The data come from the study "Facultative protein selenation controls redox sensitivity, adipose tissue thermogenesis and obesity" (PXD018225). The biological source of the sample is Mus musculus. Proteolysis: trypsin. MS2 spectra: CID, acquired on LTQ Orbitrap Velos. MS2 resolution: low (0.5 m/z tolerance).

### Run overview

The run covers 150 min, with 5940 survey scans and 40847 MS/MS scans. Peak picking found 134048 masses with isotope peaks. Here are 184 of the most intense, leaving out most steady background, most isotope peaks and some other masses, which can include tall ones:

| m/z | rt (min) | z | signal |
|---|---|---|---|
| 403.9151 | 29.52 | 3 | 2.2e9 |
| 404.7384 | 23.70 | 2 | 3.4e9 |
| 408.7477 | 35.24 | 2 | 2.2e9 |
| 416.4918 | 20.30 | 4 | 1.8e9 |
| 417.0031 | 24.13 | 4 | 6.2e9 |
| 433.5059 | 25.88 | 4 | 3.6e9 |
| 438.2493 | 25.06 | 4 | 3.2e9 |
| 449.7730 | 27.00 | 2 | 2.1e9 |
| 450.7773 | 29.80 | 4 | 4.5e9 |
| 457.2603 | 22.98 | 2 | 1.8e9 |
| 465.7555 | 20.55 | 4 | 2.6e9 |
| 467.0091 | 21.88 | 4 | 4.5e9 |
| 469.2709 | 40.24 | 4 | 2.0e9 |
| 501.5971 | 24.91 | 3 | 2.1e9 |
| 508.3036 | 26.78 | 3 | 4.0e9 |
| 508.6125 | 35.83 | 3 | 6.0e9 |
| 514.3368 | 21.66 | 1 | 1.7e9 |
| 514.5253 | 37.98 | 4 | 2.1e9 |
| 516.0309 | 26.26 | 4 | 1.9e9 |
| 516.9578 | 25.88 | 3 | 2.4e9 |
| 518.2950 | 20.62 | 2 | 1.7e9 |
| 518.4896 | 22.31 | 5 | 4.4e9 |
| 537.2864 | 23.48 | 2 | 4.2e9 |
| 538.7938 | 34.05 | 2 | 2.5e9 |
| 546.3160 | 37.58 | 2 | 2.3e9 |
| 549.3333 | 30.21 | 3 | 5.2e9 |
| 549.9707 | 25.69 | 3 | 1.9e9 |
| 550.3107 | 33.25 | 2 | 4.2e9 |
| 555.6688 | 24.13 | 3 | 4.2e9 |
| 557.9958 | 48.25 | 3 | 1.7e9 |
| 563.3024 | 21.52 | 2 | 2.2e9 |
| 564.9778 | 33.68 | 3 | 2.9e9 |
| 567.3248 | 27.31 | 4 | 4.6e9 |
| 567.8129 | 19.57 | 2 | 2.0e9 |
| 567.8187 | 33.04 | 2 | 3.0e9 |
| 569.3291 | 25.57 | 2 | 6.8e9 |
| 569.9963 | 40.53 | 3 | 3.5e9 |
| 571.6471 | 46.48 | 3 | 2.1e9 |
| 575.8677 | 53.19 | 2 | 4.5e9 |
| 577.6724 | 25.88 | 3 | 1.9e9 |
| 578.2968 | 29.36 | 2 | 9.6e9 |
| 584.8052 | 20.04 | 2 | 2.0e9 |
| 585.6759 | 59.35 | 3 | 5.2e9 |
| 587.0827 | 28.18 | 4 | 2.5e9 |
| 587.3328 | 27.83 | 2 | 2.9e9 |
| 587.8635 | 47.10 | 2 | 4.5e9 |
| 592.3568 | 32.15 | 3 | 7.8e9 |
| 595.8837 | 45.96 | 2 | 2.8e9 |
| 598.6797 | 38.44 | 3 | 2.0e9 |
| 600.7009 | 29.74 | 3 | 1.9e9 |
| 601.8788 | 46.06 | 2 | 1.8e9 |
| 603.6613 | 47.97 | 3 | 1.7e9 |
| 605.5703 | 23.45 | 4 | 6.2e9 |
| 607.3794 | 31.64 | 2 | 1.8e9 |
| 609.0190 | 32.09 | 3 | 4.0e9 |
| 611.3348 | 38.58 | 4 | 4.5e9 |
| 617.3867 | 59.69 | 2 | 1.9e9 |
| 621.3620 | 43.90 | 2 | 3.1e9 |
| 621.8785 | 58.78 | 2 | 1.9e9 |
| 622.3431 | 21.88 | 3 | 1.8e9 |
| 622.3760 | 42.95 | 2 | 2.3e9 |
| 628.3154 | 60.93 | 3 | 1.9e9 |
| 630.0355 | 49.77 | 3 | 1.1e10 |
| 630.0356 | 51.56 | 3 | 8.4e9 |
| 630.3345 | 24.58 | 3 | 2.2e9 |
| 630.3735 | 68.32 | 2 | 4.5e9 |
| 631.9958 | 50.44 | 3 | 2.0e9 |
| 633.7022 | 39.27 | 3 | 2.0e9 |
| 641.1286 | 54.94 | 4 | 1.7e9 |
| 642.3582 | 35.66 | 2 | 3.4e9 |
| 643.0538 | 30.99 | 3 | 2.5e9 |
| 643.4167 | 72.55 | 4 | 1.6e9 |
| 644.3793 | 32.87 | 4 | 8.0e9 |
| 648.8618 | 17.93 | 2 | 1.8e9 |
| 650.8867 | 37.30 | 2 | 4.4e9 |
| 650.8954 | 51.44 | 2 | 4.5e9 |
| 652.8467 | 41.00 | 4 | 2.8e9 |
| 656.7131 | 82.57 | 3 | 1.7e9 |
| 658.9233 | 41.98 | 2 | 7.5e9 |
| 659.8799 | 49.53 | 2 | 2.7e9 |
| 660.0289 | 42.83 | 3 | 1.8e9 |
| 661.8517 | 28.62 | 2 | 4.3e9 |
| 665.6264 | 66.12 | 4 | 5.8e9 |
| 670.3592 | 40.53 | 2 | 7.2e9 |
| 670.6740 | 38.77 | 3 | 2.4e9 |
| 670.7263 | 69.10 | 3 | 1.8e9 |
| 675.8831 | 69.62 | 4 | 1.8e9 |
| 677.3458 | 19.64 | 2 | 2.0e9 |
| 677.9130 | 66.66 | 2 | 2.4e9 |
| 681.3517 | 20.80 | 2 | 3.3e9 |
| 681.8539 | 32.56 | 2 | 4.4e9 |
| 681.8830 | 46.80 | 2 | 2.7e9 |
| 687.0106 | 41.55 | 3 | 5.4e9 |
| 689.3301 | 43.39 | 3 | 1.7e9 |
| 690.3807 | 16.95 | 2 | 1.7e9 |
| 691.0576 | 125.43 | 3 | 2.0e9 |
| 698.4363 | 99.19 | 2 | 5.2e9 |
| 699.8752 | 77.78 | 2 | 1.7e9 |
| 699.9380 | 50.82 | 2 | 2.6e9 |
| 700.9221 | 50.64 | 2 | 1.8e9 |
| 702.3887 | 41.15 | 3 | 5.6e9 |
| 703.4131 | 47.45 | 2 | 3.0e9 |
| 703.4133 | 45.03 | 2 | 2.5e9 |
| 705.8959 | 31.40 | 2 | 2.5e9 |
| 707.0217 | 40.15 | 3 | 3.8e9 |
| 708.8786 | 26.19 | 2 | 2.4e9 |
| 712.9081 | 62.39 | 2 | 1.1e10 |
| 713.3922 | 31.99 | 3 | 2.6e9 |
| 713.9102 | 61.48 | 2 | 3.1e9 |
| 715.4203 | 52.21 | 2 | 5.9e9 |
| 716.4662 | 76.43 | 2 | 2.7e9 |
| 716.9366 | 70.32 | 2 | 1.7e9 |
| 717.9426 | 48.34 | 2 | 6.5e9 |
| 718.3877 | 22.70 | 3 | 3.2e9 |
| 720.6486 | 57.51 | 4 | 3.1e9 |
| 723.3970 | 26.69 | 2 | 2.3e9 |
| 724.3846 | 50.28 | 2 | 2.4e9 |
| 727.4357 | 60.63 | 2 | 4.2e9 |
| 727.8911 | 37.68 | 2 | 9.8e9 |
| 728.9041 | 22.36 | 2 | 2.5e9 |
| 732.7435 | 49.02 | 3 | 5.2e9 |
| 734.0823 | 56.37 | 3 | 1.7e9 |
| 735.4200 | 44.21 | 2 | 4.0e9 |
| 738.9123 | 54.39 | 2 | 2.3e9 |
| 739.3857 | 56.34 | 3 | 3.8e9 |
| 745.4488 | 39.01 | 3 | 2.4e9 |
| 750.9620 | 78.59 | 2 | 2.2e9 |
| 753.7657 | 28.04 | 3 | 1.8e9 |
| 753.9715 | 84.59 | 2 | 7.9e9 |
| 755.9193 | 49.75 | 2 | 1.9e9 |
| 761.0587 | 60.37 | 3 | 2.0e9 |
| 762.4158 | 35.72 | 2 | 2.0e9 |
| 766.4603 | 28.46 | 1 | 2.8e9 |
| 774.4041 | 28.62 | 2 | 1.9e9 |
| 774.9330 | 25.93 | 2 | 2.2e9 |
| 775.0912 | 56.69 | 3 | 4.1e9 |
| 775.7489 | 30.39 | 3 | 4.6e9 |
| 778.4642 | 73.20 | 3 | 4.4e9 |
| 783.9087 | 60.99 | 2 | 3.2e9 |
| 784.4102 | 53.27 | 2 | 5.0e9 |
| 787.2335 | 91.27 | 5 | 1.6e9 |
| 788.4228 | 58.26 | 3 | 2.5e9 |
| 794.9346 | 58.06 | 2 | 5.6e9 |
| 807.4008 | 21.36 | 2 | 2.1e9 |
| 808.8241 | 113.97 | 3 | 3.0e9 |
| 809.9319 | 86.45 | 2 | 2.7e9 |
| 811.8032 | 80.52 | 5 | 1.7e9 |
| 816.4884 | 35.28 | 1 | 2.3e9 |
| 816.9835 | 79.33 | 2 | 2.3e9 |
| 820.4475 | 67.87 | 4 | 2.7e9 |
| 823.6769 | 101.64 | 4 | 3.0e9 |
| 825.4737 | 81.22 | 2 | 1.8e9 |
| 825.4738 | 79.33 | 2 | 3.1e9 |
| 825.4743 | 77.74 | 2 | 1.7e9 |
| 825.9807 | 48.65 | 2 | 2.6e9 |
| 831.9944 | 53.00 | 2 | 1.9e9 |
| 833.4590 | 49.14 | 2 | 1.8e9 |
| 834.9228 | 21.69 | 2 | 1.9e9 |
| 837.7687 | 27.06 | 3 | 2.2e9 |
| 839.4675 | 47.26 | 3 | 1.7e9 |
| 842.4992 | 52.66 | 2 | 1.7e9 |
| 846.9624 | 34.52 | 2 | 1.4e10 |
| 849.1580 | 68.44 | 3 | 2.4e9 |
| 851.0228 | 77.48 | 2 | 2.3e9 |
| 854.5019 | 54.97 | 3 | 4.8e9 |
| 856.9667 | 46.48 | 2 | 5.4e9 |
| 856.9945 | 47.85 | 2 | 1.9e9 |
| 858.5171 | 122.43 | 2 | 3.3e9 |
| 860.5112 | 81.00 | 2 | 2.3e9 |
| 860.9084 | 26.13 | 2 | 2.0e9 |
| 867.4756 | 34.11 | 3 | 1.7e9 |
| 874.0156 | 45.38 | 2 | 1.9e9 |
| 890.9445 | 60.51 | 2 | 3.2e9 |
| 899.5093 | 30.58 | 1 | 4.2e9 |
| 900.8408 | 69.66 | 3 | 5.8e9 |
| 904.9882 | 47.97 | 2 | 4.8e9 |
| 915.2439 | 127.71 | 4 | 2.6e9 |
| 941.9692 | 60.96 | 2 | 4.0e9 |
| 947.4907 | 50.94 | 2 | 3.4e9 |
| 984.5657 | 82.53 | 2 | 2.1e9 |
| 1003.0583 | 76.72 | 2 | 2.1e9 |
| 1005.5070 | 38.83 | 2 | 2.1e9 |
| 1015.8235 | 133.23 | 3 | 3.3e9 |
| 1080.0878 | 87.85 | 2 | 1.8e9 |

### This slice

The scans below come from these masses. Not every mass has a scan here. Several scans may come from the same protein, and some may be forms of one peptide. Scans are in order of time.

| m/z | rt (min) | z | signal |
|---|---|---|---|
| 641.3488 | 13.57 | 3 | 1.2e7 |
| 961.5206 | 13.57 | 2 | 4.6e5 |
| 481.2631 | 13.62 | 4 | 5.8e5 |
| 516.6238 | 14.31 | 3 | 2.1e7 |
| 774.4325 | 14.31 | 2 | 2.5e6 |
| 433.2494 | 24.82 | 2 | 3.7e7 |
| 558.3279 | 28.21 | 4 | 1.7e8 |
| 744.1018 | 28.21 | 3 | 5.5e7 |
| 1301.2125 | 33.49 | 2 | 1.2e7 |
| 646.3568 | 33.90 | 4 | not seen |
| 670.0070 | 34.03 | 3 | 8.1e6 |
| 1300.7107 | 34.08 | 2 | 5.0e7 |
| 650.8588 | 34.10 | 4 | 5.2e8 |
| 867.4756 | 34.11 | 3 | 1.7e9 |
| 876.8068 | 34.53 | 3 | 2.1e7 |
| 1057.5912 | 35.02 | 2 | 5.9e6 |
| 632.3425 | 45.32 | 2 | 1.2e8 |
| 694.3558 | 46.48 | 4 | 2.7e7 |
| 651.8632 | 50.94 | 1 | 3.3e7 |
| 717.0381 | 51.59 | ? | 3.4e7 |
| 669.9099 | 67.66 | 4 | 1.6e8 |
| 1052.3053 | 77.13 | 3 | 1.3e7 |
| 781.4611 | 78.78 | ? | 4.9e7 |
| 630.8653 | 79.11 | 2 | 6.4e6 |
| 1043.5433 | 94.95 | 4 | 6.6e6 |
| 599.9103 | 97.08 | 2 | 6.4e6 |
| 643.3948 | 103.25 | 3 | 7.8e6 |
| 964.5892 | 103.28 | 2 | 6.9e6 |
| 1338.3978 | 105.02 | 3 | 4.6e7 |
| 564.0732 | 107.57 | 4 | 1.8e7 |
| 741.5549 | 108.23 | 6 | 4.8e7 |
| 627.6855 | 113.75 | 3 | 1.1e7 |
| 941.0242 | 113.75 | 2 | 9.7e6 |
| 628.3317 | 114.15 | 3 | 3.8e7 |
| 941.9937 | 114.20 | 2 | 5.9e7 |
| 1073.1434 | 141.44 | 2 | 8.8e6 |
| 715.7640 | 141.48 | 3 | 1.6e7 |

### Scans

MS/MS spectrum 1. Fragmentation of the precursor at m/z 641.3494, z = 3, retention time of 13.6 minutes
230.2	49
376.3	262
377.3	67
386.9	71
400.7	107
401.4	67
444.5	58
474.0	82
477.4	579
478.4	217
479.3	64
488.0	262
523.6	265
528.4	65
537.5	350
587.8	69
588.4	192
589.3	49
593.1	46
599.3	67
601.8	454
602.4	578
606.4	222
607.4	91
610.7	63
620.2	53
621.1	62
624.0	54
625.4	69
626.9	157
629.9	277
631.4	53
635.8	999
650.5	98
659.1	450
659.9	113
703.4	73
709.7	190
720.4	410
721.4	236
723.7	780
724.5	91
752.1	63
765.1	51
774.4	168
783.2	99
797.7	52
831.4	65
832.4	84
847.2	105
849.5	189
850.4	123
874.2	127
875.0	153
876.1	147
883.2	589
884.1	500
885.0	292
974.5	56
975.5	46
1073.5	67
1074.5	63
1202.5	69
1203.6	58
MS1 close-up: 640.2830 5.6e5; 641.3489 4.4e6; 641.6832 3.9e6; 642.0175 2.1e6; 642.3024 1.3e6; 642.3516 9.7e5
Identified fragments: 376.3 is y1, 477.4 is y2, 606.4 is y3, 720.4 is y4, 849.5 is y5, 797.7 is y12 2+, 400.7 is b5 2+, 444.5 is b6 2+, 974.5 is b7, 488.0 is b7 2+, 1073.5 is b8, 537.5 is b8 2+, 1202.5 is b9, 601.8 is b9 2+, 659.1 is b10 2+, 723.7 is b11 2+, 774.4 is b12 2+, 588.4 is y3-H2O, 703.4 is y4-NH3, 831.4 is y5-H2O, 832.4 is y5-NH3, 528.4 is b8-H2O 2+, 377.3 is y1 isotope, 478.4 is y2 isotope, 607.4 is y3 isotope, 721.4 is y4 isotope, 850.4 is y5 isotope, 1203.6 is b9 isotope
Plausible peptides:
1) [+229.1629]-VREGESSVENETK[+229.1629] (almost certain)

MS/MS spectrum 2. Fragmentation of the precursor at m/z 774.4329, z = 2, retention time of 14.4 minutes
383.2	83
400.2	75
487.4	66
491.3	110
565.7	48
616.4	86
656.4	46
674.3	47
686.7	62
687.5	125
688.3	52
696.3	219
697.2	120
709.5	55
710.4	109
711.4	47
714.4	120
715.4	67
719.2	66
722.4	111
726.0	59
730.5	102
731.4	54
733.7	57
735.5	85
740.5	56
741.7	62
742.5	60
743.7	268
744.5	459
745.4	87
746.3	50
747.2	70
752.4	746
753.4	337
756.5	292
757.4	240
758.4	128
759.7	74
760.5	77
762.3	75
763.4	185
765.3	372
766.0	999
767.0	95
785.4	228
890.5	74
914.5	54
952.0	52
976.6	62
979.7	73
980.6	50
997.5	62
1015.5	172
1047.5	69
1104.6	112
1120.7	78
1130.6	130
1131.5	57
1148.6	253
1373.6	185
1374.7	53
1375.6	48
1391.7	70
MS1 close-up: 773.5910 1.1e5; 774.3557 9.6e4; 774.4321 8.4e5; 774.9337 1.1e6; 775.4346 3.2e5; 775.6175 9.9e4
Identified fragments: 400.2 is y3, 714.4 is y7, 785.4 is y8, 914.5 is y9, 1015.5 is y10, 763.4 is b4, 976.6 is b7, 1047.5 is b8, 1148.6 is b9, 1373.6 is b11, 687.5 is b11 2+, 383.2 is y3-NH3, 696.3 is y7-H2O, 997.5 is y10-H2O, 616.4 is b3-H2O, 1130.6 is b9-H2O, 735.5 is a4, 1120.7 is a9, 765.3 is prec-H2O 2+, 697.2 is y7-H2O isotope, 715.4 is y7 isotope, 1374.7 is b11 isotope
Plausible peptides:
1) [+229.1629]-FRTEAAAATPQR (almost certain)

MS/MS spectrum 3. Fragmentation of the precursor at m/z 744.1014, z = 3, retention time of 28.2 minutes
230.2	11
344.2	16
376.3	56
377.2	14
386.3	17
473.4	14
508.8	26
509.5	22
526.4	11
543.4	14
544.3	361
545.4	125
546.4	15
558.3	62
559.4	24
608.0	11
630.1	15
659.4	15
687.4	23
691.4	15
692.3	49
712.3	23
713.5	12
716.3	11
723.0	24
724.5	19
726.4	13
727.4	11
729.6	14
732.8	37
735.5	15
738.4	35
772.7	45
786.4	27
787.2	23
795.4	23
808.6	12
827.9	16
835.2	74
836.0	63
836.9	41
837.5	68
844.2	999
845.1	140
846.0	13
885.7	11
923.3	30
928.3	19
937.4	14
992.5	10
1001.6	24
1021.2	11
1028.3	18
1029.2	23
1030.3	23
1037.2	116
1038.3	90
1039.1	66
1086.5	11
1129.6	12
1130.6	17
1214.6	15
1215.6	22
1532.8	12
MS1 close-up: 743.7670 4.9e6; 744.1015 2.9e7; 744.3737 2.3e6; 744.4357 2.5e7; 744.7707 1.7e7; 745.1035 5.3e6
Identified fragments: 376.3 is y1, 544.3 is y3, 508.8 is y5 2+, 723.0 is y8 2+, 772.7 is y9 2+, 923.3 is y12 2+, 558.3 is b3, 687.4 is b4, 1214.6 is b8, 844.2 is b10 2+, 738.4 is prec-H2O 3+, 377.2 is y1 isotope, 545.4 is y3 isotope, 559.4 is b3 isotope
Plausible peptides:
1) [+229.1629]-RGDEVWIEK[+229.1629]DPAK[+229.1629] (almost certain)

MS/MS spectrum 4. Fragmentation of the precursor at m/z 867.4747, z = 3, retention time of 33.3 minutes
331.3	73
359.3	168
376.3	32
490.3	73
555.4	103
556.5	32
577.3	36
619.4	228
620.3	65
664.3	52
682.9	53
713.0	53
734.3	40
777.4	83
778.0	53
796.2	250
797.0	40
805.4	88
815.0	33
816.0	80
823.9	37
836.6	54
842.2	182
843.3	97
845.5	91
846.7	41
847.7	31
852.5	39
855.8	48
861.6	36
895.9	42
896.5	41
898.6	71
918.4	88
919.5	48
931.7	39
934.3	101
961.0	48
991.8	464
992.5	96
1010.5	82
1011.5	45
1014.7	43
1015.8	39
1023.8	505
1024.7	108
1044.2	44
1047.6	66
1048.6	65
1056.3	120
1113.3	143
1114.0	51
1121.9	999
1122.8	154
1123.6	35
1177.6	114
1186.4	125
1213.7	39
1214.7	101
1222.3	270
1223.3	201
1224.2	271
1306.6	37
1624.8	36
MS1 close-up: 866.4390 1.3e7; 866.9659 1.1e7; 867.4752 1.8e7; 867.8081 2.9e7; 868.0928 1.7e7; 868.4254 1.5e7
Identified fragments: 376.3 is y1, 490.3 is y2, 619.4 is y3, 734.3 is y4, 805.4 is y5, 918.4 is y6, 1047.6 is y7, 796.2 is y10 2+, 931.7 is y13 2+, 1023.8 is y15 2+, 1121.9 is y17 2+, 359.3 is b1, 555.4 is b3, 1010.5 is b8, 713.0 is b10 2+, 777.4 is b11 2+, 842.2 is b12 2+, 898.6 is b13 2+, 934.3 is b14 2+, 991.8 is b15 2+, 1056.3 is b16 2+, 1113.3 is b17 2+, 1014.7 is y15-H2O 2+, 992.5 is b8-H2O, 331.3 is a1, 861.6 is prec-H2O 3+, 556.5 is b3 isotope, 620.3 is y3 isotope, 919.5 is y6 isotope, 1011.5 is b8 isotope
Plausible peptides:
1) [+229.1629]-EPVPSAAEGK[+229.1629]EELADENK[+229.1629] (almost certain)

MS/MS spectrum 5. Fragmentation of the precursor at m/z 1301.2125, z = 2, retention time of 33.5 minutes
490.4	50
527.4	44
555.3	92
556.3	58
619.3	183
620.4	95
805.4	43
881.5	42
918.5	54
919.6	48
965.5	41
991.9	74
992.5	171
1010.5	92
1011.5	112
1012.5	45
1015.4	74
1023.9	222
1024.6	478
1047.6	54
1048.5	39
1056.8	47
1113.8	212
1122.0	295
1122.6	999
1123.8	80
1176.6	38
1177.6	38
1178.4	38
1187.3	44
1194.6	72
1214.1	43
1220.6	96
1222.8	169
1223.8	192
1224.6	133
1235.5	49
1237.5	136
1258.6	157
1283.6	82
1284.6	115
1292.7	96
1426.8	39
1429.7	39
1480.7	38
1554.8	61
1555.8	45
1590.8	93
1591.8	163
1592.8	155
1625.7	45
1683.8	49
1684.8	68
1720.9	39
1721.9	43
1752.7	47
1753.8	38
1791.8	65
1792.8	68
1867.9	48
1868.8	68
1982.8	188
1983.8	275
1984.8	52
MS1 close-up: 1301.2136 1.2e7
Identified fragments: 490.4 is y2, 619.3 is y3, 805.4 is y5, 918.5 is y6, 1047.6 is y7, 1176.6 is y8, 1590.8 is y10, 1023.9 is y15 2+, 1122.0 is y17 2+, 555.3 is b3, 881.5 is b7, 1010.5 is b8, 992.5 is b8-H2O, 527.4 is a3, 620.4 is y3 isotope, 1048.5 is y7 isotope
Plausible peptides:
1) [+229.1629]-EPVPSAAEGK[+229.1629]EELADENK[+229.1629] at M+1 (almost certain)

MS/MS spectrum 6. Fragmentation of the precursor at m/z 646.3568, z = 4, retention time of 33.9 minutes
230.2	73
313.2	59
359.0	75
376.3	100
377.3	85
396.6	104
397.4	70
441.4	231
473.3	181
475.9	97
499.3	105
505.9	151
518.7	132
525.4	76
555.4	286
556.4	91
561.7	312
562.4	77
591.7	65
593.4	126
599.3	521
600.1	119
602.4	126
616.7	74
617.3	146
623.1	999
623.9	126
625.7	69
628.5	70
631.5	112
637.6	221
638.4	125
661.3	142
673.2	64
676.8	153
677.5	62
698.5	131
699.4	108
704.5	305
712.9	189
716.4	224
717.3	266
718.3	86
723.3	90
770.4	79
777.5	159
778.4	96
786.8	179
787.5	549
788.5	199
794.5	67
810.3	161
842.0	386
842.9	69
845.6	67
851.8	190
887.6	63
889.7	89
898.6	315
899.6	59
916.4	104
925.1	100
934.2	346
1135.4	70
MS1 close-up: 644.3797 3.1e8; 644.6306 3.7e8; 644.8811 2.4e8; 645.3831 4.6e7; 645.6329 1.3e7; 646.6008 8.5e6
Relative to scan 4, this peptide measures about 18.00 Da lighter. Recurring here: that scan's b3, b10 2+, b11 2+, b12 2+, b13 2+, b14 2+ and y1. Moved by the same mass: that scan's y4 to 716.4, y5 to 787.5.
Identified fragments: 376.3 is y1, 716.4 is y4, 787.5 is y5, 851.8 is y11 2+, 591.7 is y12 3+, 676.8 is y15 3+, 555.4 is b3, 712.9 is b10 2+, 777.5 is b11 2+, 842.0 is b12 2+, 898.6 is b13 2+, 934.2 is b14 2+, 473.3 is y2-NH3, 602.4 is y3-NH3, 698.5 is y4-H2O, 770.4 is y5-NH3, 889.7 is b13-H2O 2+, 925.1 is b14-H2O 2+, 556.4 is b3 isotope, 788.5 is y5 isotope
Plausible peptides:
1) [+229.1629]-EPVPSAAEGK[+229.1629]EELAD[-18.0106]ENK[+229.1629] (more likely than not)
2) [+229.1629]-EPVPSAAEGK[+229.1629]EELADE[-18.0106]NK[+229.1629] (less likely)

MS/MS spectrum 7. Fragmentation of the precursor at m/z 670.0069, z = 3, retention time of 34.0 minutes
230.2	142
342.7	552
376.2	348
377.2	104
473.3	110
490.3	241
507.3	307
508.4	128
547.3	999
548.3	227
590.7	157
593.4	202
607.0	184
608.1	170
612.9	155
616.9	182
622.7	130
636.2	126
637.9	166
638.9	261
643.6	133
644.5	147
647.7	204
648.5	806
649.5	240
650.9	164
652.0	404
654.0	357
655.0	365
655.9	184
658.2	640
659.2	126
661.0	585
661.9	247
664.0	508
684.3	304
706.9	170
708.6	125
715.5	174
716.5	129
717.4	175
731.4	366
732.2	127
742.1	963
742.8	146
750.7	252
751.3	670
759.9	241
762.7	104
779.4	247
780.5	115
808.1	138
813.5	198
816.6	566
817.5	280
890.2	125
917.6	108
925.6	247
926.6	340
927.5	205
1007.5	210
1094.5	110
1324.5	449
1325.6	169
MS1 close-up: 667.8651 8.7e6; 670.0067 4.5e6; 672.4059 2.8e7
Identified fragments: 376.2 is y1, 490.3 is y2, 547.3 is y3, 684.3 is y4, 342.7 is y4 2+, 813.5 is y5, 708.6 is y9 2+, 593.4 is b3, 779.4 is b4, 1007.5 is b5, 1094.5 is b6, 1324.5 is b8, 731.4 is b9 2+, 759.9 is b10 2+, 816.6 is b11 2+, 654.0 is b8-H2O 2+, 664.0 is prec-H2O 3+, 377.2 is y1 isotope, 548.3 is y3 isotope, 780.5 is b4 isotope, 1325.6 is b8 isotope
Plausible peptides:
1) [+229.1629]-YSIWC[+125.0477]STEHGNK[+229.1629] (almost certain)

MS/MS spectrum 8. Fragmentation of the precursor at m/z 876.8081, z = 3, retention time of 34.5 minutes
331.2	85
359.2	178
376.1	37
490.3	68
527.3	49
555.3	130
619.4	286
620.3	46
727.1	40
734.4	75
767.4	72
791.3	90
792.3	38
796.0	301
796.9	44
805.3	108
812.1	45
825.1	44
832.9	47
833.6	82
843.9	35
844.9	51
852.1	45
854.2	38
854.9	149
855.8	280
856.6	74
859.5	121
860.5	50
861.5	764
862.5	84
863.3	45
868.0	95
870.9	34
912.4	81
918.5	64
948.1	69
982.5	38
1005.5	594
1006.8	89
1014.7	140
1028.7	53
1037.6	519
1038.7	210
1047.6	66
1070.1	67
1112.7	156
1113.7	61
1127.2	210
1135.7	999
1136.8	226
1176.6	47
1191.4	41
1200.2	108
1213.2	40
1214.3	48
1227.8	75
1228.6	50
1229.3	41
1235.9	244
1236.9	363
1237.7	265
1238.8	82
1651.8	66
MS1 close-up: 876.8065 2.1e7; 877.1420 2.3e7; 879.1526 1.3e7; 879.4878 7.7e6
Relative to scan 4, this peptide measures about 28.00 Da heavier. The peaks in common include scan 4's y1, y2, y3, y4, y5, y6, y7 and y10 2+. Moved by the same mass, divided by the ion's charge: that scan's b10 2+ to 727.1, b11 2+ to 791.3, b12 2+ to 855.8, b13 2+ to 912.4, b14 2+ to 948.1.
Identified fragments: 376.1 is y1, 490.3 is y2, 619.4 is y3, 734.4 is y4, 805.3 is y5, 918.5 is y6, 1047.6 is y7, 1176.6 is y8, 796.0 is y10 2+, 1037.6 is y15 2+, 1135.7 is y17 2+, 359.2 is b1, 555.3 is b3, 727.1 is b10 2+, 791.3 is b11 2+, 855.8 is b12 2+, 912.4 is b13 2+, 948.1 is b14 2+, 1005.5 is b15 2+, 1070.1 is b16 2+, 1127.2 is b17 2+, 1028.7 is y15-H2O 2+, 331.2 is a1, 527.3 is a3, 870.9 is prec-H2O 3+, 620.3 is y3 isotope
Plausible peptides:
1) [+229.1629]-EPVPS[+27.9949]AAEGK[+229.1629]EELADENK[+229.1629] (more likely than not)

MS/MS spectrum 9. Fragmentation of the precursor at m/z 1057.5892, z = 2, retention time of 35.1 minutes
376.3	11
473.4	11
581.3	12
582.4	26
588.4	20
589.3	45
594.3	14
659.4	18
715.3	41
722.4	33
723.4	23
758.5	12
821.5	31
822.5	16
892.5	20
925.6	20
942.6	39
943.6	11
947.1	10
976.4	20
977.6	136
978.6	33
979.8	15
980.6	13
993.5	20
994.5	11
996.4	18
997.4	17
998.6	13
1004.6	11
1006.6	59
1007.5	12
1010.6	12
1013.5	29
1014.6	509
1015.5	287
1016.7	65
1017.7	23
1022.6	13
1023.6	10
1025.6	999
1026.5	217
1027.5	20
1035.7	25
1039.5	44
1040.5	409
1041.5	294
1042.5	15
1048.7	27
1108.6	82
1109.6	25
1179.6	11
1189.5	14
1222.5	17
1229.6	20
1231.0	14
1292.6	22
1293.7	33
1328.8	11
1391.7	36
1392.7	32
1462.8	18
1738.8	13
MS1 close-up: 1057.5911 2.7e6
Identified fragments: 376.3 is y1, 723.4 is y4, 1006.6 is y7, 1293.7 is y10, 722.4 is b5, 821.5 is b6, 993.5 is b8, 1108.6 is b9, 1179.6 is b10, 1292.6 is b11, 1391.7 is b12, 1462.8 is b13, 1738.8 is b15, 976.4 is b8-NH3, 1048.7 is prec-H2O 2+, 994.5 is b8 isotope, 1007.5 is y7 isotope, 1109.6 is b9 isotope
Plausible peptides:
1) [+229.1629]-GLGHQVATDALVAM[+15.9949]EK[+229.1629] (highly likely)

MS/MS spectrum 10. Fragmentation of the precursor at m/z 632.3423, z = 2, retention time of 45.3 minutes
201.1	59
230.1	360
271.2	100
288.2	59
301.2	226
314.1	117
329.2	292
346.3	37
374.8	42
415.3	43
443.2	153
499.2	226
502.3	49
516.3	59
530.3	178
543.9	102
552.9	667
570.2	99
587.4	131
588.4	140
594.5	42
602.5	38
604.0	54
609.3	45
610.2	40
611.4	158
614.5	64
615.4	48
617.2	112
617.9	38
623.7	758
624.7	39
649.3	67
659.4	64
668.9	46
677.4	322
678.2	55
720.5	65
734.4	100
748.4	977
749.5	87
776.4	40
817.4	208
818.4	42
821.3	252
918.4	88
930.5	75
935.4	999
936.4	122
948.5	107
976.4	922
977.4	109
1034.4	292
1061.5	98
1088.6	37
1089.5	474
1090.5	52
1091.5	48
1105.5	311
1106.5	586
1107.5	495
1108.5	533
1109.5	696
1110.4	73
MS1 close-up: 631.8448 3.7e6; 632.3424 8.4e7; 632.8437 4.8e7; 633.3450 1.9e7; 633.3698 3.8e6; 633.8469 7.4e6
Identified fragments: 288.2 is y2, 516.3 is y3, 587.4 is y4, 734.4 is y5, 821.3 is y6, 935.4 is y7, 329.2 is b1, 443.2 is b2, 530.3 is b3, 677.4 is b4, 748.4 is b5, 976.4 is b6, 1089.5 is b7, 271.2 is y2-NH3, 499.2 is y3-NH3, 570.2 is y4-NH3, 918.4 is y7-NH3, 659.4 is b4-H2O, 301.2 is a1, 415.3 is a2, 502.3 is a3, 649.3 is a4, 720.5 is a5, 948.5 is a6, 1061.5 is a7, 623.7 is prec-H2O 2+, 678.2 is b4 isotope, 749.5 is b5 isotope, 936.4 is y7 isotope, 977.4 is b6 isotope, 1090.5 is b7 isotope
Plausible peptides:
1) [+229.1629]-VNSFAC[+125.0477]LR (almost certain)

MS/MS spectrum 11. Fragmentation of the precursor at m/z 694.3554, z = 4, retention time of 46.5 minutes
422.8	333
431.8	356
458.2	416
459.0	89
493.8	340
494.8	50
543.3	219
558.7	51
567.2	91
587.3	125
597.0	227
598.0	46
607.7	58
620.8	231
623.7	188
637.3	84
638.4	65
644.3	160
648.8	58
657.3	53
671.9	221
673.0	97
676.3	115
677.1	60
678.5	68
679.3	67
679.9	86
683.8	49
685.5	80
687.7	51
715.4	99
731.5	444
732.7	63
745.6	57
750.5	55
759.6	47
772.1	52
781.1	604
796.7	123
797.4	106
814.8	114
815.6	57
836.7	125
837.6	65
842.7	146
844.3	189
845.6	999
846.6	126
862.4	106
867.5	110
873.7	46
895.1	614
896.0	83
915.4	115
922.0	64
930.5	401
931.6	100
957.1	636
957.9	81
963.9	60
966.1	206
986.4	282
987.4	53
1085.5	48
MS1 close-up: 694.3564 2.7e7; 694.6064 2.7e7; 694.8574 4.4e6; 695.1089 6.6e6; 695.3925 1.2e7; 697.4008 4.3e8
Identified fragments: 637.3 is y5, 862.4 is y7, 431.8 is y7 2+, 567.2 is y9 2+, 623.7 is y10 2+, 731.5 is y12 2+, 781.1 is y13 2+, 845.6 is y14 2+, 895.1 is y15 2+, 930.5 is y16 2+, 620.8 is y16 3+, 966.1 is y17 2+, 587.3 is b3, 715.4 is b4, 844.3 is b5, 422.8 is b5 2+, 915.4 is b6, 986.4 is b7, 1085.5 is b8, 957.1 is b15 2+, 867.5 is b21 3+, 987.4 is b7 isotope
Plausible peptides:
1) [+229.1629]-EIDQEAAVEVSQLRDPQHD[-18.0106]LDR (about even)
2) [+229.1629]-EIDQEAAVEVSQLRDPQHDLD[-18.0106]R (about even)

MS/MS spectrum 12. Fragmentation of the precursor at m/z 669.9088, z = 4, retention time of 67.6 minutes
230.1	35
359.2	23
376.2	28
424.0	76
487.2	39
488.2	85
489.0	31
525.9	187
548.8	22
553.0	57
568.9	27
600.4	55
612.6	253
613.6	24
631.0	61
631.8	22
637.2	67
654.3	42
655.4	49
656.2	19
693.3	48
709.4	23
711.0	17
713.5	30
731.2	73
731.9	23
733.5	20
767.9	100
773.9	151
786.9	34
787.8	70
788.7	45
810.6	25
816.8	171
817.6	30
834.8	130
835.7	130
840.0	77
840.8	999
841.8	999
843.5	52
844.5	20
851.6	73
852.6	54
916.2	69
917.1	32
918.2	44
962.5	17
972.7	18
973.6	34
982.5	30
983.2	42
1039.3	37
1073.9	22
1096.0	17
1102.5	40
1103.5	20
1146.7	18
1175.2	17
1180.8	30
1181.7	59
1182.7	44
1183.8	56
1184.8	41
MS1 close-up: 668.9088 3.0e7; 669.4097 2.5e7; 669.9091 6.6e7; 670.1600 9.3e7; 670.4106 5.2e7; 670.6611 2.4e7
Identified fragments: 376.2 is y1, 733.5 is y2, 488.2 is y4 2+, 525.9 is y7 3+, 918.2 is y9 2+, 612.6 is y9 3+, 982.5 is y10 2+, 1039.3 is y11 2+, 773.9 is y13 3+, 487.2 is b2, 600.4 is b3, 713.5 is b4, 1102.5 is b7, 851.6 is b10 2+, 916.2 is b11 2+, 1103.5 is b7 isotope
Plausible peptides:
1) [+229.1629]-EQIIEMELK[+229.1629]EEIK[+229.1629]K[+229.1629] (almost certain)

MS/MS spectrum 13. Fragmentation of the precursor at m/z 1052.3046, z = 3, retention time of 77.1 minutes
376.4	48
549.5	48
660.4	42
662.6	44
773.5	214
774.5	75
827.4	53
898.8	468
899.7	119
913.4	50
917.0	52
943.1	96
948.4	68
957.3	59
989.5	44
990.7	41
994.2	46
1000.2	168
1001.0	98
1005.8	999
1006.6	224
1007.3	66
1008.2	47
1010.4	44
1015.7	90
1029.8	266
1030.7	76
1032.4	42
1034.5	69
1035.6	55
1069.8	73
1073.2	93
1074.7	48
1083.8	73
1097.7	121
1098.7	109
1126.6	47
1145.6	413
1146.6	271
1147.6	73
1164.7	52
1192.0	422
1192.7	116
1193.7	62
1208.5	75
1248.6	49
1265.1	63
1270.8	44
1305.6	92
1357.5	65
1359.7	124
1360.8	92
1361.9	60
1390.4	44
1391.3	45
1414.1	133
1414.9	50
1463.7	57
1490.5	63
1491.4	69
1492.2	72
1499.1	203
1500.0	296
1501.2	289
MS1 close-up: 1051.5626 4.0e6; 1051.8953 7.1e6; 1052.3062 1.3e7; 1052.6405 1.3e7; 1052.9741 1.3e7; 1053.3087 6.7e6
Identified fragments: 376.4 is y1, 660.4 is y4, 773.5 is y5, 989.5 is y7, 1145.6 is y9, 1359.7 is y11, 1029.8 is y15 2+, 1208.5 is y16 2+, 1357.5 is y19 2+, 1414.1 is y20 2+, 943.1 is y20 3+, 1097.7 is b6, 549.5 is b6 2+, 662.6 is b8 2+, 898.8 is b10 2+, 1005.8 is b12 2+, 1083.8 is b14 2+, 1192.0 is b16 2+, 1390.4 is b20 2+, 1305.6 is b18 2+ or b8-H2O, 774.5 is y5 isotope, 1146.6 is y9 isotope, 1360.8 is y11 isotope
Plausible peptides:
1) [+229.1629]-VLNALK[+229.1629]PEK[+229.1629]DVDGVTDINLGK[+229.1629] (almost certain)

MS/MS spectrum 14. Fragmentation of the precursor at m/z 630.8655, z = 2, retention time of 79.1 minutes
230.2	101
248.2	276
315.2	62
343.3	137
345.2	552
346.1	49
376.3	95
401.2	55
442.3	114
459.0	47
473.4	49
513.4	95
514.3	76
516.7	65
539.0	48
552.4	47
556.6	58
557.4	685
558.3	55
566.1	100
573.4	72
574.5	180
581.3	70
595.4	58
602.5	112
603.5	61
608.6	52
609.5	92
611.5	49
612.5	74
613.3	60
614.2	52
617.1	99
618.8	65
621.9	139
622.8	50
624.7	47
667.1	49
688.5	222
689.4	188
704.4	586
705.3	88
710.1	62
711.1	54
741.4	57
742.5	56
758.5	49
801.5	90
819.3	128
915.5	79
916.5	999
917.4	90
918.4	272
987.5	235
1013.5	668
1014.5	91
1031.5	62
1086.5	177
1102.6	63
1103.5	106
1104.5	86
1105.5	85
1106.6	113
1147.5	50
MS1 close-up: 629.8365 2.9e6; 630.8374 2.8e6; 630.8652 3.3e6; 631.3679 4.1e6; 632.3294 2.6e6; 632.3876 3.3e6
Identified fragments: 345.2 is y3, 573.4 is y5, 704.4 is y6, 819.3 is y7, 918.4 is y8, 343.3 is b1, 442.3 is b2, 557.4 is b3, 688.5 is b4, 801.5 is b5, 916.5 is b6, 987.5 is b7, 1086.5 is b8, 315.2 is a1, 621.9 is prec-H2O 2+, 558.3 is b3 isotope, 705.3 is y6 isotope, 917.4 is b6 isotope
Plausible peptides:
1) [+229.1629]-LVN[+0.9840]MLDAVR (almost certain)

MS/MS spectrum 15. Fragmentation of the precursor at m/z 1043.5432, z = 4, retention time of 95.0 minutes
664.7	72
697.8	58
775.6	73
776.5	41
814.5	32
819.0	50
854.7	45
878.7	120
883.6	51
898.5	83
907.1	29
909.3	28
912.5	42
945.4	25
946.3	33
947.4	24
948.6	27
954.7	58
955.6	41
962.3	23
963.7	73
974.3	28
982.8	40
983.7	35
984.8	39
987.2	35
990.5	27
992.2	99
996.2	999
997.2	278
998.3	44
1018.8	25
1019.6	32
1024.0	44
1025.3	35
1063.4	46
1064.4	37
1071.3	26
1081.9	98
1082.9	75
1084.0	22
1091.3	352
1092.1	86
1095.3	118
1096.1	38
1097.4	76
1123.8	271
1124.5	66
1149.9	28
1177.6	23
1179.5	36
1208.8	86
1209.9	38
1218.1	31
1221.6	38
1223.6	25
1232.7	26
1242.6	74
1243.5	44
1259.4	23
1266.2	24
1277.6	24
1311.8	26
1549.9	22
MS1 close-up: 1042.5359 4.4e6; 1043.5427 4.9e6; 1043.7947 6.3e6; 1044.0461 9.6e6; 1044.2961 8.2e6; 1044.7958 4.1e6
Identified fragments: 814.5 is y5, 1549.9 is y12, 996.2 is y17 2+, 1095.3 is y19 2+, 1123.8 is y20 2+, 1208.8 is y22 2+, 948.6 is b7, 1063.4 is b8, 1221.6 is b10, 878.7 is b15 2+, 992.2 is b18 2+, 1091.3 is b20 2+, 1081.9 is b20-H2O 2+, 1064.4 is b8 isotope
Plausible peptides:
1) [+229.1629]-GTGFNQNN[+0.9840]GTGSENFGLGVVPVSASPSSVEVHPVLEK[+229.1629] (more likely than not)

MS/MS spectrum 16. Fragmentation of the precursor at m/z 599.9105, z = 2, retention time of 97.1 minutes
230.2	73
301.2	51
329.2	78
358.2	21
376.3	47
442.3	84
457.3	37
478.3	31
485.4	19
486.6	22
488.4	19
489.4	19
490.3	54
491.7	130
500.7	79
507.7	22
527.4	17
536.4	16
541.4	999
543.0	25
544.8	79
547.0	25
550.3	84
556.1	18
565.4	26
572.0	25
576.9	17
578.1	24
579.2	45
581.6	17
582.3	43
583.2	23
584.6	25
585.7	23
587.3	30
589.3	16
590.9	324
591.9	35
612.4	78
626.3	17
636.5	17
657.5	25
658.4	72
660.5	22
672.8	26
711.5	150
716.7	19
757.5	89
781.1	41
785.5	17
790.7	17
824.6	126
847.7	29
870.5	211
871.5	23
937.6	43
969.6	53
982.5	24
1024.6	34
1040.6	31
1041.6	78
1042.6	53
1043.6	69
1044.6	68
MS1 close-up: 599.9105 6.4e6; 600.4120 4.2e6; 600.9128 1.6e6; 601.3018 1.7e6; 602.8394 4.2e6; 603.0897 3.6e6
Identified fragments: 587.3 is y5, 658.4 is y6, 757.5 is y7, 870.5 is y8, 329.2 is b1, 442.3 is b2, 541.4 is b3, 612.4 is b4, 711.5 is b5, 824.6 is b6, 937.6 is b7, 358.2 is y3-NH3, 301.2 is a1, 590.9 is prec-H2O 2+, 871.5 is y8 isotope
Plausible peptides:
1) [+229.1629]-VLVAVLLSR (almost certain)

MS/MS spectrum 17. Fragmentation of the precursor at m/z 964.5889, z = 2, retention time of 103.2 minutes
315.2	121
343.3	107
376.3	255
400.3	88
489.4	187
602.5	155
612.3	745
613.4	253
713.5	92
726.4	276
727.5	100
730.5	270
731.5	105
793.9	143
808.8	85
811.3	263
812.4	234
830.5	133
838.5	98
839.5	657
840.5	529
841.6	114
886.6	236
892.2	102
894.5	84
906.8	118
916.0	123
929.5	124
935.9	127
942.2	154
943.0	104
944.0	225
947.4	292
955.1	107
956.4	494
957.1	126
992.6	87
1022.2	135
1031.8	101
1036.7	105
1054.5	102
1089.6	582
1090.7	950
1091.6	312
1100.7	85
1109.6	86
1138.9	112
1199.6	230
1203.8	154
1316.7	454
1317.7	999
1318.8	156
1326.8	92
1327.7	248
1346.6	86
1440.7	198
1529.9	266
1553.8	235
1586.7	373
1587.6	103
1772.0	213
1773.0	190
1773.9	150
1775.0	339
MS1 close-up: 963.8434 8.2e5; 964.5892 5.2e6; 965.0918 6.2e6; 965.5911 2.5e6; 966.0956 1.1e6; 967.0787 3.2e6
Identified fragments: 376.3 is y1, 489.4 is y2, 602.5 is y3, 730.5 is y4, 992.6 is y6, 1089.6 is y7, 1316.7 is y9, 343.3 is b1, 400.3 is b2, 612.3 is b4, 726.4 is b5, 839.5 is b6, 1326.8 is b10, 713.5 is y4-NH3, 315.2 is a1, 613.4 is b4 isotope, 727.5 is b5 isotope, 731.5 is y4 isotope
Plausible peptides:
1) [+229.1629]-IGPDNLPYVQILK[+229.1629] (almost certain)

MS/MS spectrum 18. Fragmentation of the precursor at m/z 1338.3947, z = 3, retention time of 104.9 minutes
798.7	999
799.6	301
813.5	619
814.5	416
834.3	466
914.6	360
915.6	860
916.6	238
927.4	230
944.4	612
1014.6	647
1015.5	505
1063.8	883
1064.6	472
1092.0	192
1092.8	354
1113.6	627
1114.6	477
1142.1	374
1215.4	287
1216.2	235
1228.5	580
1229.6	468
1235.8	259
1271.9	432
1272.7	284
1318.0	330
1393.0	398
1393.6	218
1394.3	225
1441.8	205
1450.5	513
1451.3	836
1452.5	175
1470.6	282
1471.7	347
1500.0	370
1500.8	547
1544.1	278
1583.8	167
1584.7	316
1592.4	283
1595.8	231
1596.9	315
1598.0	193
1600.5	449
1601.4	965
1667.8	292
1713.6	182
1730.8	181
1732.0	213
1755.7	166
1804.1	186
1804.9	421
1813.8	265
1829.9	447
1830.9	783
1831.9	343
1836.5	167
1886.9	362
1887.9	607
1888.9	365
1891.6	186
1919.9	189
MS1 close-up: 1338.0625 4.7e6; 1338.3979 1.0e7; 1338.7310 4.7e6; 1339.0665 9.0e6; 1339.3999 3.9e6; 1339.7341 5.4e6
Identified fragments: 813.5 is y8, 927.4 is y9, 1014.6 is y10, 1113.6 is y11, 1228.5 is y12, 1470.6 is y14, 1583.8 is y15, 1730.8 is y16, 1063.8 is y20 2+, 1092.8 is y21 2+, 914.6 is b4, 1595.8 is b10, 798.7 is b10 2+, 834.3 is b11 2+, 1829.9 is b12, 915.6 is b12 2+, 1886.9 is b13, 944.4 is b13 2+, 1142.1 is b17 2+, 1215.4 is b18 2+, 1393.6 is b21 2+, 1500.8 is b23 2+, 1544.1 is b24 2+, 1713.6 is b27 2+, 1813.8 is b29 2+, 1891.6 is b31 2+, 1919.9 is b32 2+, 1235.8 is b7-H2O, 1441.8 is b22-H2O 2+, 814.5 is y8 isotope, 1114.6 is y11 isotope, 1229.6 is y12 isotope
Plausible peptides:
1) [+229.1629]-LITK[+229.1629]PQNLNDAYGPPSN[+0.9840]FLEIDVSNPQTVGVGR (about even)
2) [+229.1629]-LITK[+229.1629]PQN[+0.9840]LNDAYGPPSNFLEIDVSNPQTVGVGR (less likely)
3) [+229.1629]-LITK[+229.1629]PQNLN[+0.9840]DAYGPPSNFLEIDVSNPQTVGVGR (less likely)
4) [+229.1629]-LITK[+229.1629]PQ[+0.9840]NLNDAYGPPSNFLEIDVSNPQTVGVGR (less likely)

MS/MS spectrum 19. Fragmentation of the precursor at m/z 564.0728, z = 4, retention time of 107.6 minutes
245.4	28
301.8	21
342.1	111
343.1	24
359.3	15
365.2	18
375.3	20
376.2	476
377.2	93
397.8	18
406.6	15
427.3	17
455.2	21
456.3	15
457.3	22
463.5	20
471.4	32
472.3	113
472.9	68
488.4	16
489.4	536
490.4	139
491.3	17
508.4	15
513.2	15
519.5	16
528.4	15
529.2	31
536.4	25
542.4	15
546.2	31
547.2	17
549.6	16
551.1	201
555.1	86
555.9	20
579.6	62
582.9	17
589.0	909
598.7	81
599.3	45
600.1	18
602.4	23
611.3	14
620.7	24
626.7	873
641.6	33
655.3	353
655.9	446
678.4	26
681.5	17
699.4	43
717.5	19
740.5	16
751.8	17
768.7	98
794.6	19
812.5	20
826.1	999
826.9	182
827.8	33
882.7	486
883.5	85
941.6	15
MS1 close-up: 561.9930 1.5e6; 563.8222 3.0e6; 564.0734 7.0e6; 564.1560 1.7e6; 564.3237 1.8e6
Identified fragments: 376.2 is y1, 489.4 is y2, 245.4 is y2 2+, 602.4 is y3, 301.8 is y3 2+, 598.7 is b8 2+, 655.3 is b9 2+, 768.7 is b11 2+, 826.1 is b12 2+, 882.7 is b13 2+, 471.4 is y2-H2O, 472.3 is y6 2+ or y2-NH3, 377.2 is y1 isotope, 490.4 is y2 isotope
Plausible peptides:
1) [+229.1629]-LHLFPDEDIPEDILK[+229.1629] at M+1 (almost certain)

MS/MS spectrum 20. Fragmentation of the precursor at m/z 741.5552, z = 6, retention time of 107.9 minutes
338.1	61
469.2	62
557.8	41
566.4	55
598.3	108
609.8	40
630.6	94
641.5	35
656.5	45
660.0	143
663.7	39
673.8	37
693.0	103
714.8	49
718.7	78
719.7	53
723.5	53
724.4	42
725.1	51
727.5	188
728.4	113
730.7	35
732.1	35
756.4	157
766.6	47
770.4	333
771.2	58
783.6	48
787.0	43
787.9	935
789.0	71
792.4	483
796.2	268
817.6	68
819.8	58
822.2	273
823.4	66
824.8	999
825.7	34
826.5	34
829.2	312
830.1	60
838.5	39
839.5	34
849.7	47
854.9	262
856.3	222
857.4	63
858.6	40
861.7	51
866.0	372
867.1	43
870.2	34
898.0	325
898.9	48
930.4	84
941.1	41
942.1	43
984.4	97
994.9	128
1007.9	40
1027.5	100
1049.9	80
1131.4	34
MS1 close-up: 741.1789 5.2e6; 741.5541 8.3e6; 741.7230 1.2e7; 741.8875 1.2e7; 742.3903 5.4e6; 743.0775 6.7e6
Identified fragments: none made
Plausible peptides: no reliable match

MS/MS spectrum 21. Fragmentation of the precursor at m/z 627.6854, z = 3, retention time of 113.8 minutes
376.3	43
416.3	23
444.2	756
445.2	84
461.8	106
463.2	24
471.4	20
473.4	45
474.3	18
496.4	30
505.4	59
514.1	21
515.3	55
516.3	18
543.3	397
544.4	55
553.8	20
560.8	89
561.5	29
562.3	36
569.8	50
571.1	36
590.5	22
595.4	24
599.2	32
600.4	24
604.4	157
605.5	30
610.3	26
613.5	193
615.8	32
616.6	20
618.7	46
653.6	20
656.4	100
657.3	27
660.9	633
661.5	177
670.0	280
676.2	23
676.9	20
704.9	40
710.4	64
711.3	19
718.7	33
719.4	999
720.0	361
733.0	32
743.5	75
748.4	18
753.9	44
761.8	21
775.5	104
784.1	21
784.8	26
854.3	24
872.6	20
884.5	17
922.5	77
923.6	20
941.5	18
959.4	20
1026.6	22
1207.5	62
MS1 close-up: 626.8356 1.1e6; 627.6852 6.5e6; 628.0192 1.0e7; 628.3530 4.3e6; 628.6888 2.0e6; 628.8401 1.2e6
Identified fragments: 444.2 is y4, 543.3 is y5, 656.4 is y6, 743.5 is y7, 872.6 is y8, 553.8 is y10 2+, 416.3 is b2, 515.3 is b3, 775.5 is b5, 922.5 is b6, 461.8 is b6 2+, 505.4 is b7 2+, 569.8 is b8 2+, 613.5 is b9 2+, 670.0 is b10 2+, 719.4 is b11 2+, 610.3 is b4-H2O, 560.8 is b8-H2O 2+, 604.4 is b9-H2O 2+, 660.9 is b10-H2O 2+, 445.2 is y4 isotope, 516.3 is b3 isotope, 544.4 is y5 isotope, 657.3 is y6 isotope, 923.6 is b6 isotope
Plausible peptides:
1) [+229.1629]-DAVLFFSESLVPTAR (almost certain)

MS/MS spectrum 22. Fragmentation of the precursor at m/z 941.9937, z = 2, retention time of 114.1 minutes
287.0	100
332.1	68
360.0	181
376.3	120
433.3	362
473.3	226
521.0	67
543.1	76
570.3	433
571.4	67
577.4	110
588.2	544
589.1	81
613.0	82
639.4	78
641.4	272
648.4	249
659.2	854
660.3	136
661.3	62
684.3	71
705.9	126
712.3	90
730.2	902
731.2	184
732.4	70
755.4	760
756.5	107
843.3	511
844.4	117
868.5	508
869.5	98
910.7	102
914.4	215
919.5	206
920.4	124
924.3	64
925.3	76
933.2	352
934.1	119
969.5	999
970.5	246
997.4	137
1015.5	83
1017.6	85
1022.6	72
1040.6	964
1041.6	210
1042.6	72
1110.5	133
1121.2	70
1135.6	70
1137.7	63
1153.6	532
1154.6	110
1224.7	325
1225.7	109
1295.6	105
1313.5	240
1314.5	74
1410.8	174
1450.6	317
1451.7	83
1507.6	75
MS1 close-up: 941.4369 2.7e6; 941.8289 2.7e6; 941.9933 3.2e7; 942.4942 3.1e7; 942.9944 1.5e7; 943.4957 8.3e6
Identified fragments: 376.3 is y1, 433.3 is y2, 570.3 is y3, 641.4 is y4, 755.4 is y5, 868.5 is y6, 969.5 is y7, 1040.6 is y8, 521.0 is y8 2+, 1153.6 is y9, 577.4 is y9 2+, 1224.7 is y10, 613.0 is y10 2+, 648.4 is y11 2+, 1410.8 is y12, 705.9 is y12 2+, 360.0 is b2, 473.3 is b3, 588.2 is b4, 659.2 is b5, 730.2 is b6, 843.3 is b7, 914.4 is b8, 1015.5 is b9, 1313.5 is b12, 1450.6 is b13, 1507.6 is b14, 1022.6 is y8-H2O, 1135.6 is y9-H2O, 639.4 is y11-H2O 2+, 712.3 is b6-H2O, 997.4 is b9-H2O, 1110.5 is b10-H2O, 332.1 is a2, 1295.6 is y11 or b12-H2O, 933.2 is prec-H2O 2+, 571.4 is y3 isotope, 589.1 is b4 isotope, 660.3 is b5 isotope, 731.2 is b6 isotope, 756.5 is y5 isotope, 844.4 is b7 isotope, 869.5 is y6 isotope, 970.5 is y7 isotope, 1041.6 is y8 isotope, 1154.6 is y9 isotope, 1225.7 is y10 isotope, 1314.5 is b12 isotope, 1451.7 is b13 isotope
Plausible peptides:
1) C[+125.0477]MLDAALATLNAHGK[+229.1629] (almost certain)

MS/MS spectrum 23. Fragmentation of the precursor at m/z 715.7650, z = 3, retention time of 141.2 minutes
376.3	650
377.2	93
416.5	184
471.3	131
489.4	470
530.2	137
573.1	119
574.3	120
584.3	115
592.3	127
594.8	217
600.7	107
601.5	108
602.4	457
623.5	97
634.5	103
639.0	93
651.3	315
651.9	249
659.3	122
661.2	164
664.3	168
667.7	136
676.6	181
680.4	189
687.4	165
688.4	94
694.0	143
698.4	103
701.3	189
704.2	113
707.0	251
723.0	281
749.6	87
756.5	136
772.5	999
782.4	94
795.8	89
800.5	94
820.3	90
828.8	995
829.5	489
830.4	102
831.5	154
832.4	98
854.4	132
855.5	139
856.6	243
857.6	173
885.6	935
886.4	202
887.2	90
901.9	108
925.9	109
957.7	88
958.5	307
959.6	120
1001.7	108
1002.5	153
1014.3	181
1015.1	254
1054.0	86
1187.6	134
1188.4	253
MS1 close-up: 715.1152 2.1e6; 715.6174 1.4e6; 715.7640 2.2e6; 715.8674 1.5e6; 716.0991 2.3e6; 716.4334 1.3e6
Identified fragments: 376.3 is y1, 489.4 is y2, 602.4 is y3, 651.3 is y10 2+, 901.9 is y14 2+, 600.7 is b9 2+, 723.0 is b11 2+, 772.5 is b12 2+, 829.5 is b13 2+, 885.6 is b14 2+, 377.2 is y1 isotope
Plausible peptides:
1) [+229.1629]-IFQNLNGALDEVILK[+229.1629] (almost certain)

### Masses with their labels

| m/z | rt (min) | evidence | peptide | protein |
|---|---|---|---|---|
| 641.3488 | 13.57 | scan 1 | [+229.1629]-VREGESSVENETK[+229.1629] | Cavin2 |
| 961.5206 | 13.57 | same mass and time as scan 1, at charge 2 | [+229.1629]-VREGESSVENETK[+229.1629] | Cavin2 |
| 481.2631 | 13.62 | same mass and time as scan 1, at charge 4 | [+229.1629]-VREGESSVENETK[+229.1629] | Cavin2 |
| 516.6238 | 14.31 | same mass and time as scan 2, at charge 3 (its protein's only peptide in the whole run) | [+229.1629]-FRTEAAAATPQR | Bag3 (rests on one peptide) |
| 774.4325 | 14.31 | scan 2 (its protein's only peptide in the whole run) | [+229.1629]-FRTEAAAATPQR | Bag3 (rests on one peptide) |
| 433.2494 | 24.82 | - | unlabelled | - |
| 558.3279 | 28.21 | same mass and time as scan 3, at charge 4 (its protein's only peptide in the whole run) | [+229.1629]-RGDEVWIEK[+229.1629]DPAK[+229.1629] | C1qa (rests on one peptide) |
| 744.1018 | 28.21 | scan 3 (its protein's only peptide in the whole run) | [+229.1629]-RGDEVWIEK[+229.1629]DPAK[+229.1629] | C1qa (rests on one peptide) |
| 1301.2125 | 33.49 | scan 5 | [+229.1629]-EPVPSAAEGK[+229.1629]EELADENK[+229.1629] at M+1 | Cavin2 |
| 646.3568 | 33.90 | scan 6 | [+229.1629]-EPVPSAAEGK[+229.1629]EELAD[-18.0106]ENK[+229.1629] (site uncertain) | Cavin2 |
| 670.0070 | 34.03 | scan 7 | [+229.1629]-YSIWC[+125.0477]STEHGNK[+229.1629] | Ythdf3 (or a close relative) |
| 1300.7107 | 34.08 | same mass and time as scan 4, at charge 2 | [+229.1629]-EPVPSAAEGK[+229.1629]EELADENK[+229.1629] | Cavin2 |
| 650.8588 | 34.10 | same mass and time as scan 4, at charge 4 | [+229.1629]-EPVPSAAEGK[+229.1629]EELADENK[+229.1629] | Cavin2 |
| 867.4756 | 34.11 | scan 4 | [+229.1629]-EPVPSAAEGK[+229.1629]EELADENK[+229.1629] | Cavin2 |
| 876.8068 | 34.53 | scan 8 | [+229.1629]-EPVPS[+27.9949]AAEGK[+229.1629]EELADENK[+229.1629] (uncertain) | Cavin2, if the peptide is right |
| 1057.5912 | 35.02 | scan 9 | [+229.1629]-GLGHQVATDALVAM[+15.9949]EK[+229.1629] | Rtcb |
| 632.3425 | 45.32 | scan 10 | [+229.1629]-VNSFAC[+125.0477]LR | Mthfd1l |
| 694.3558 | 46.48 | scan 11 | [+229.1629]-EIDQEAAVEVSQLRDPQHD[-18.0106]LDR (site uncertain) | Uqcrfs1 |
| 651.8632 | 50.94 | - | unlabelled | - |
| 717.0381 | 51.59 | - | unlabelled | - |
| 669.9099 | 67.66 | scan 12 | [+229.1629]-EQIIEMELK[+229.1629]EEIK[+229.1629]K[+229.1629] | Gcn1 |
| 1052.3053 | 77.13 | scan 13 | [+229.1629]-VLNALK[+229.1629]PEK[+229.1629]DVDGVTDINLGK[+229.1629] | Mthfd1l |
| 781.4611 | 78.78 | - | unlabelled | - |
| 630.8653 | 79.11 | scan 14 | [+229.1629]-LVN[+0.9840]MLDAVR | Cavin2 |
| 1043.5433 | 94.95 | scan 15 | [+229.1629]-GTGFNQNN[+0.9840]GTGSENFGLGVVPVSASPSSVEVHPVLEK[+229.1629] (uncertain) | Ythdf3, if the peptide is right |
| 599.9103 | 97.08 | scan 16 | [+229.1629]-VLVAVLLSR | Gcn1 |
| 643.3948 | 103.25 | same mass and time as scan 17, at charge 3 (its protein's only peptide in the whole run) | [+229.1629]-IGPDNLPYVQILK[+229.1629] | Fgfr1 (rests on one peptide) |
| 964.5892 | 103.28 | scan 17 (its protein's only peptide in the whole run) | [+229.1629]-IGPDNLPYVQILK[+229.1629] | Fgfr1 (rests on one peptide) |
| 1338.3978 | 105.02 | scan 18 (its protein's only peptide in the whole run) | [+229.1629]-LITK[+229.1629]PQNLNDAYGPPSN[+0.9840]FLEIDVSNPQTVGVGR (site uncertain) | Snx3 (rests on one peptide) |
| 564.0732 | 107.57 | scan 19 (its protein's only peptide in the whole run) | [+229.1629]-LHLFPDEDIPEDILK[+229.1629] at M+1 | Mrpl13 (rests on one peptide) |
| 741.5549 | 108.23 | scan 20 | unlabelled | - |
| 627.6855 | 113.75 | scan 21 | [+229.1629]-DAVLFFSESLVPTAR | Gcn1 |
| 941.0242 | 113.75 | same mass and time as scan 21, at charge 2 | [+229.1629]-DAVLFFSESLVPTAR | Gcn1 |
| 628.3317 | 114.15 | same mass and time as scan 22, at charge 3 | C[+125.0477]MLDAALATLNAHGK[+229.1629] | Gcn1 |
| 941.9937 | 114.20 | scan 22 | C[+125.0477]MLDAALATLNAHGK[+229.1629] | Gcn1 |
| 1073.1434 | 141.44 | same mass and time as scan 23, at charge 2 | [+229.1629]-IFQNLNGALDEVILK[+229.1629] | Plod3 |
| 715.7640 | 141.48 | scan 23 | [+229.1629]-IFQNLNGALDEVILK[+229.1629] | Plod3 |

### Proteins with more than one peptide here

- Scans 1, 4, 5, 6 and 14: 3 peptides of Caveolae-associated protein 2 (Cavin2, Q63918). These scans cover residues 65-73, 174-191 and 302-314 of its 418 residues. Scan 8 may belong here too.
- Scans 10 and 13: 2 peptides of Monofunctional C1-tetrahydrofolate synthase, mitochondrial (Mthfd1l, Q3V3R1). These scans cover residues 168-188 and 445-452 of its 977 residues.
- Scans 12, 16, 21 and 22: 4 peptides of Stalled ribosome sensor GCN1 (Gcn1, E9PVA8). These scans cover residues 568-576, 803-816, 1275-1289 and 1997-2011 of its 2671 residues.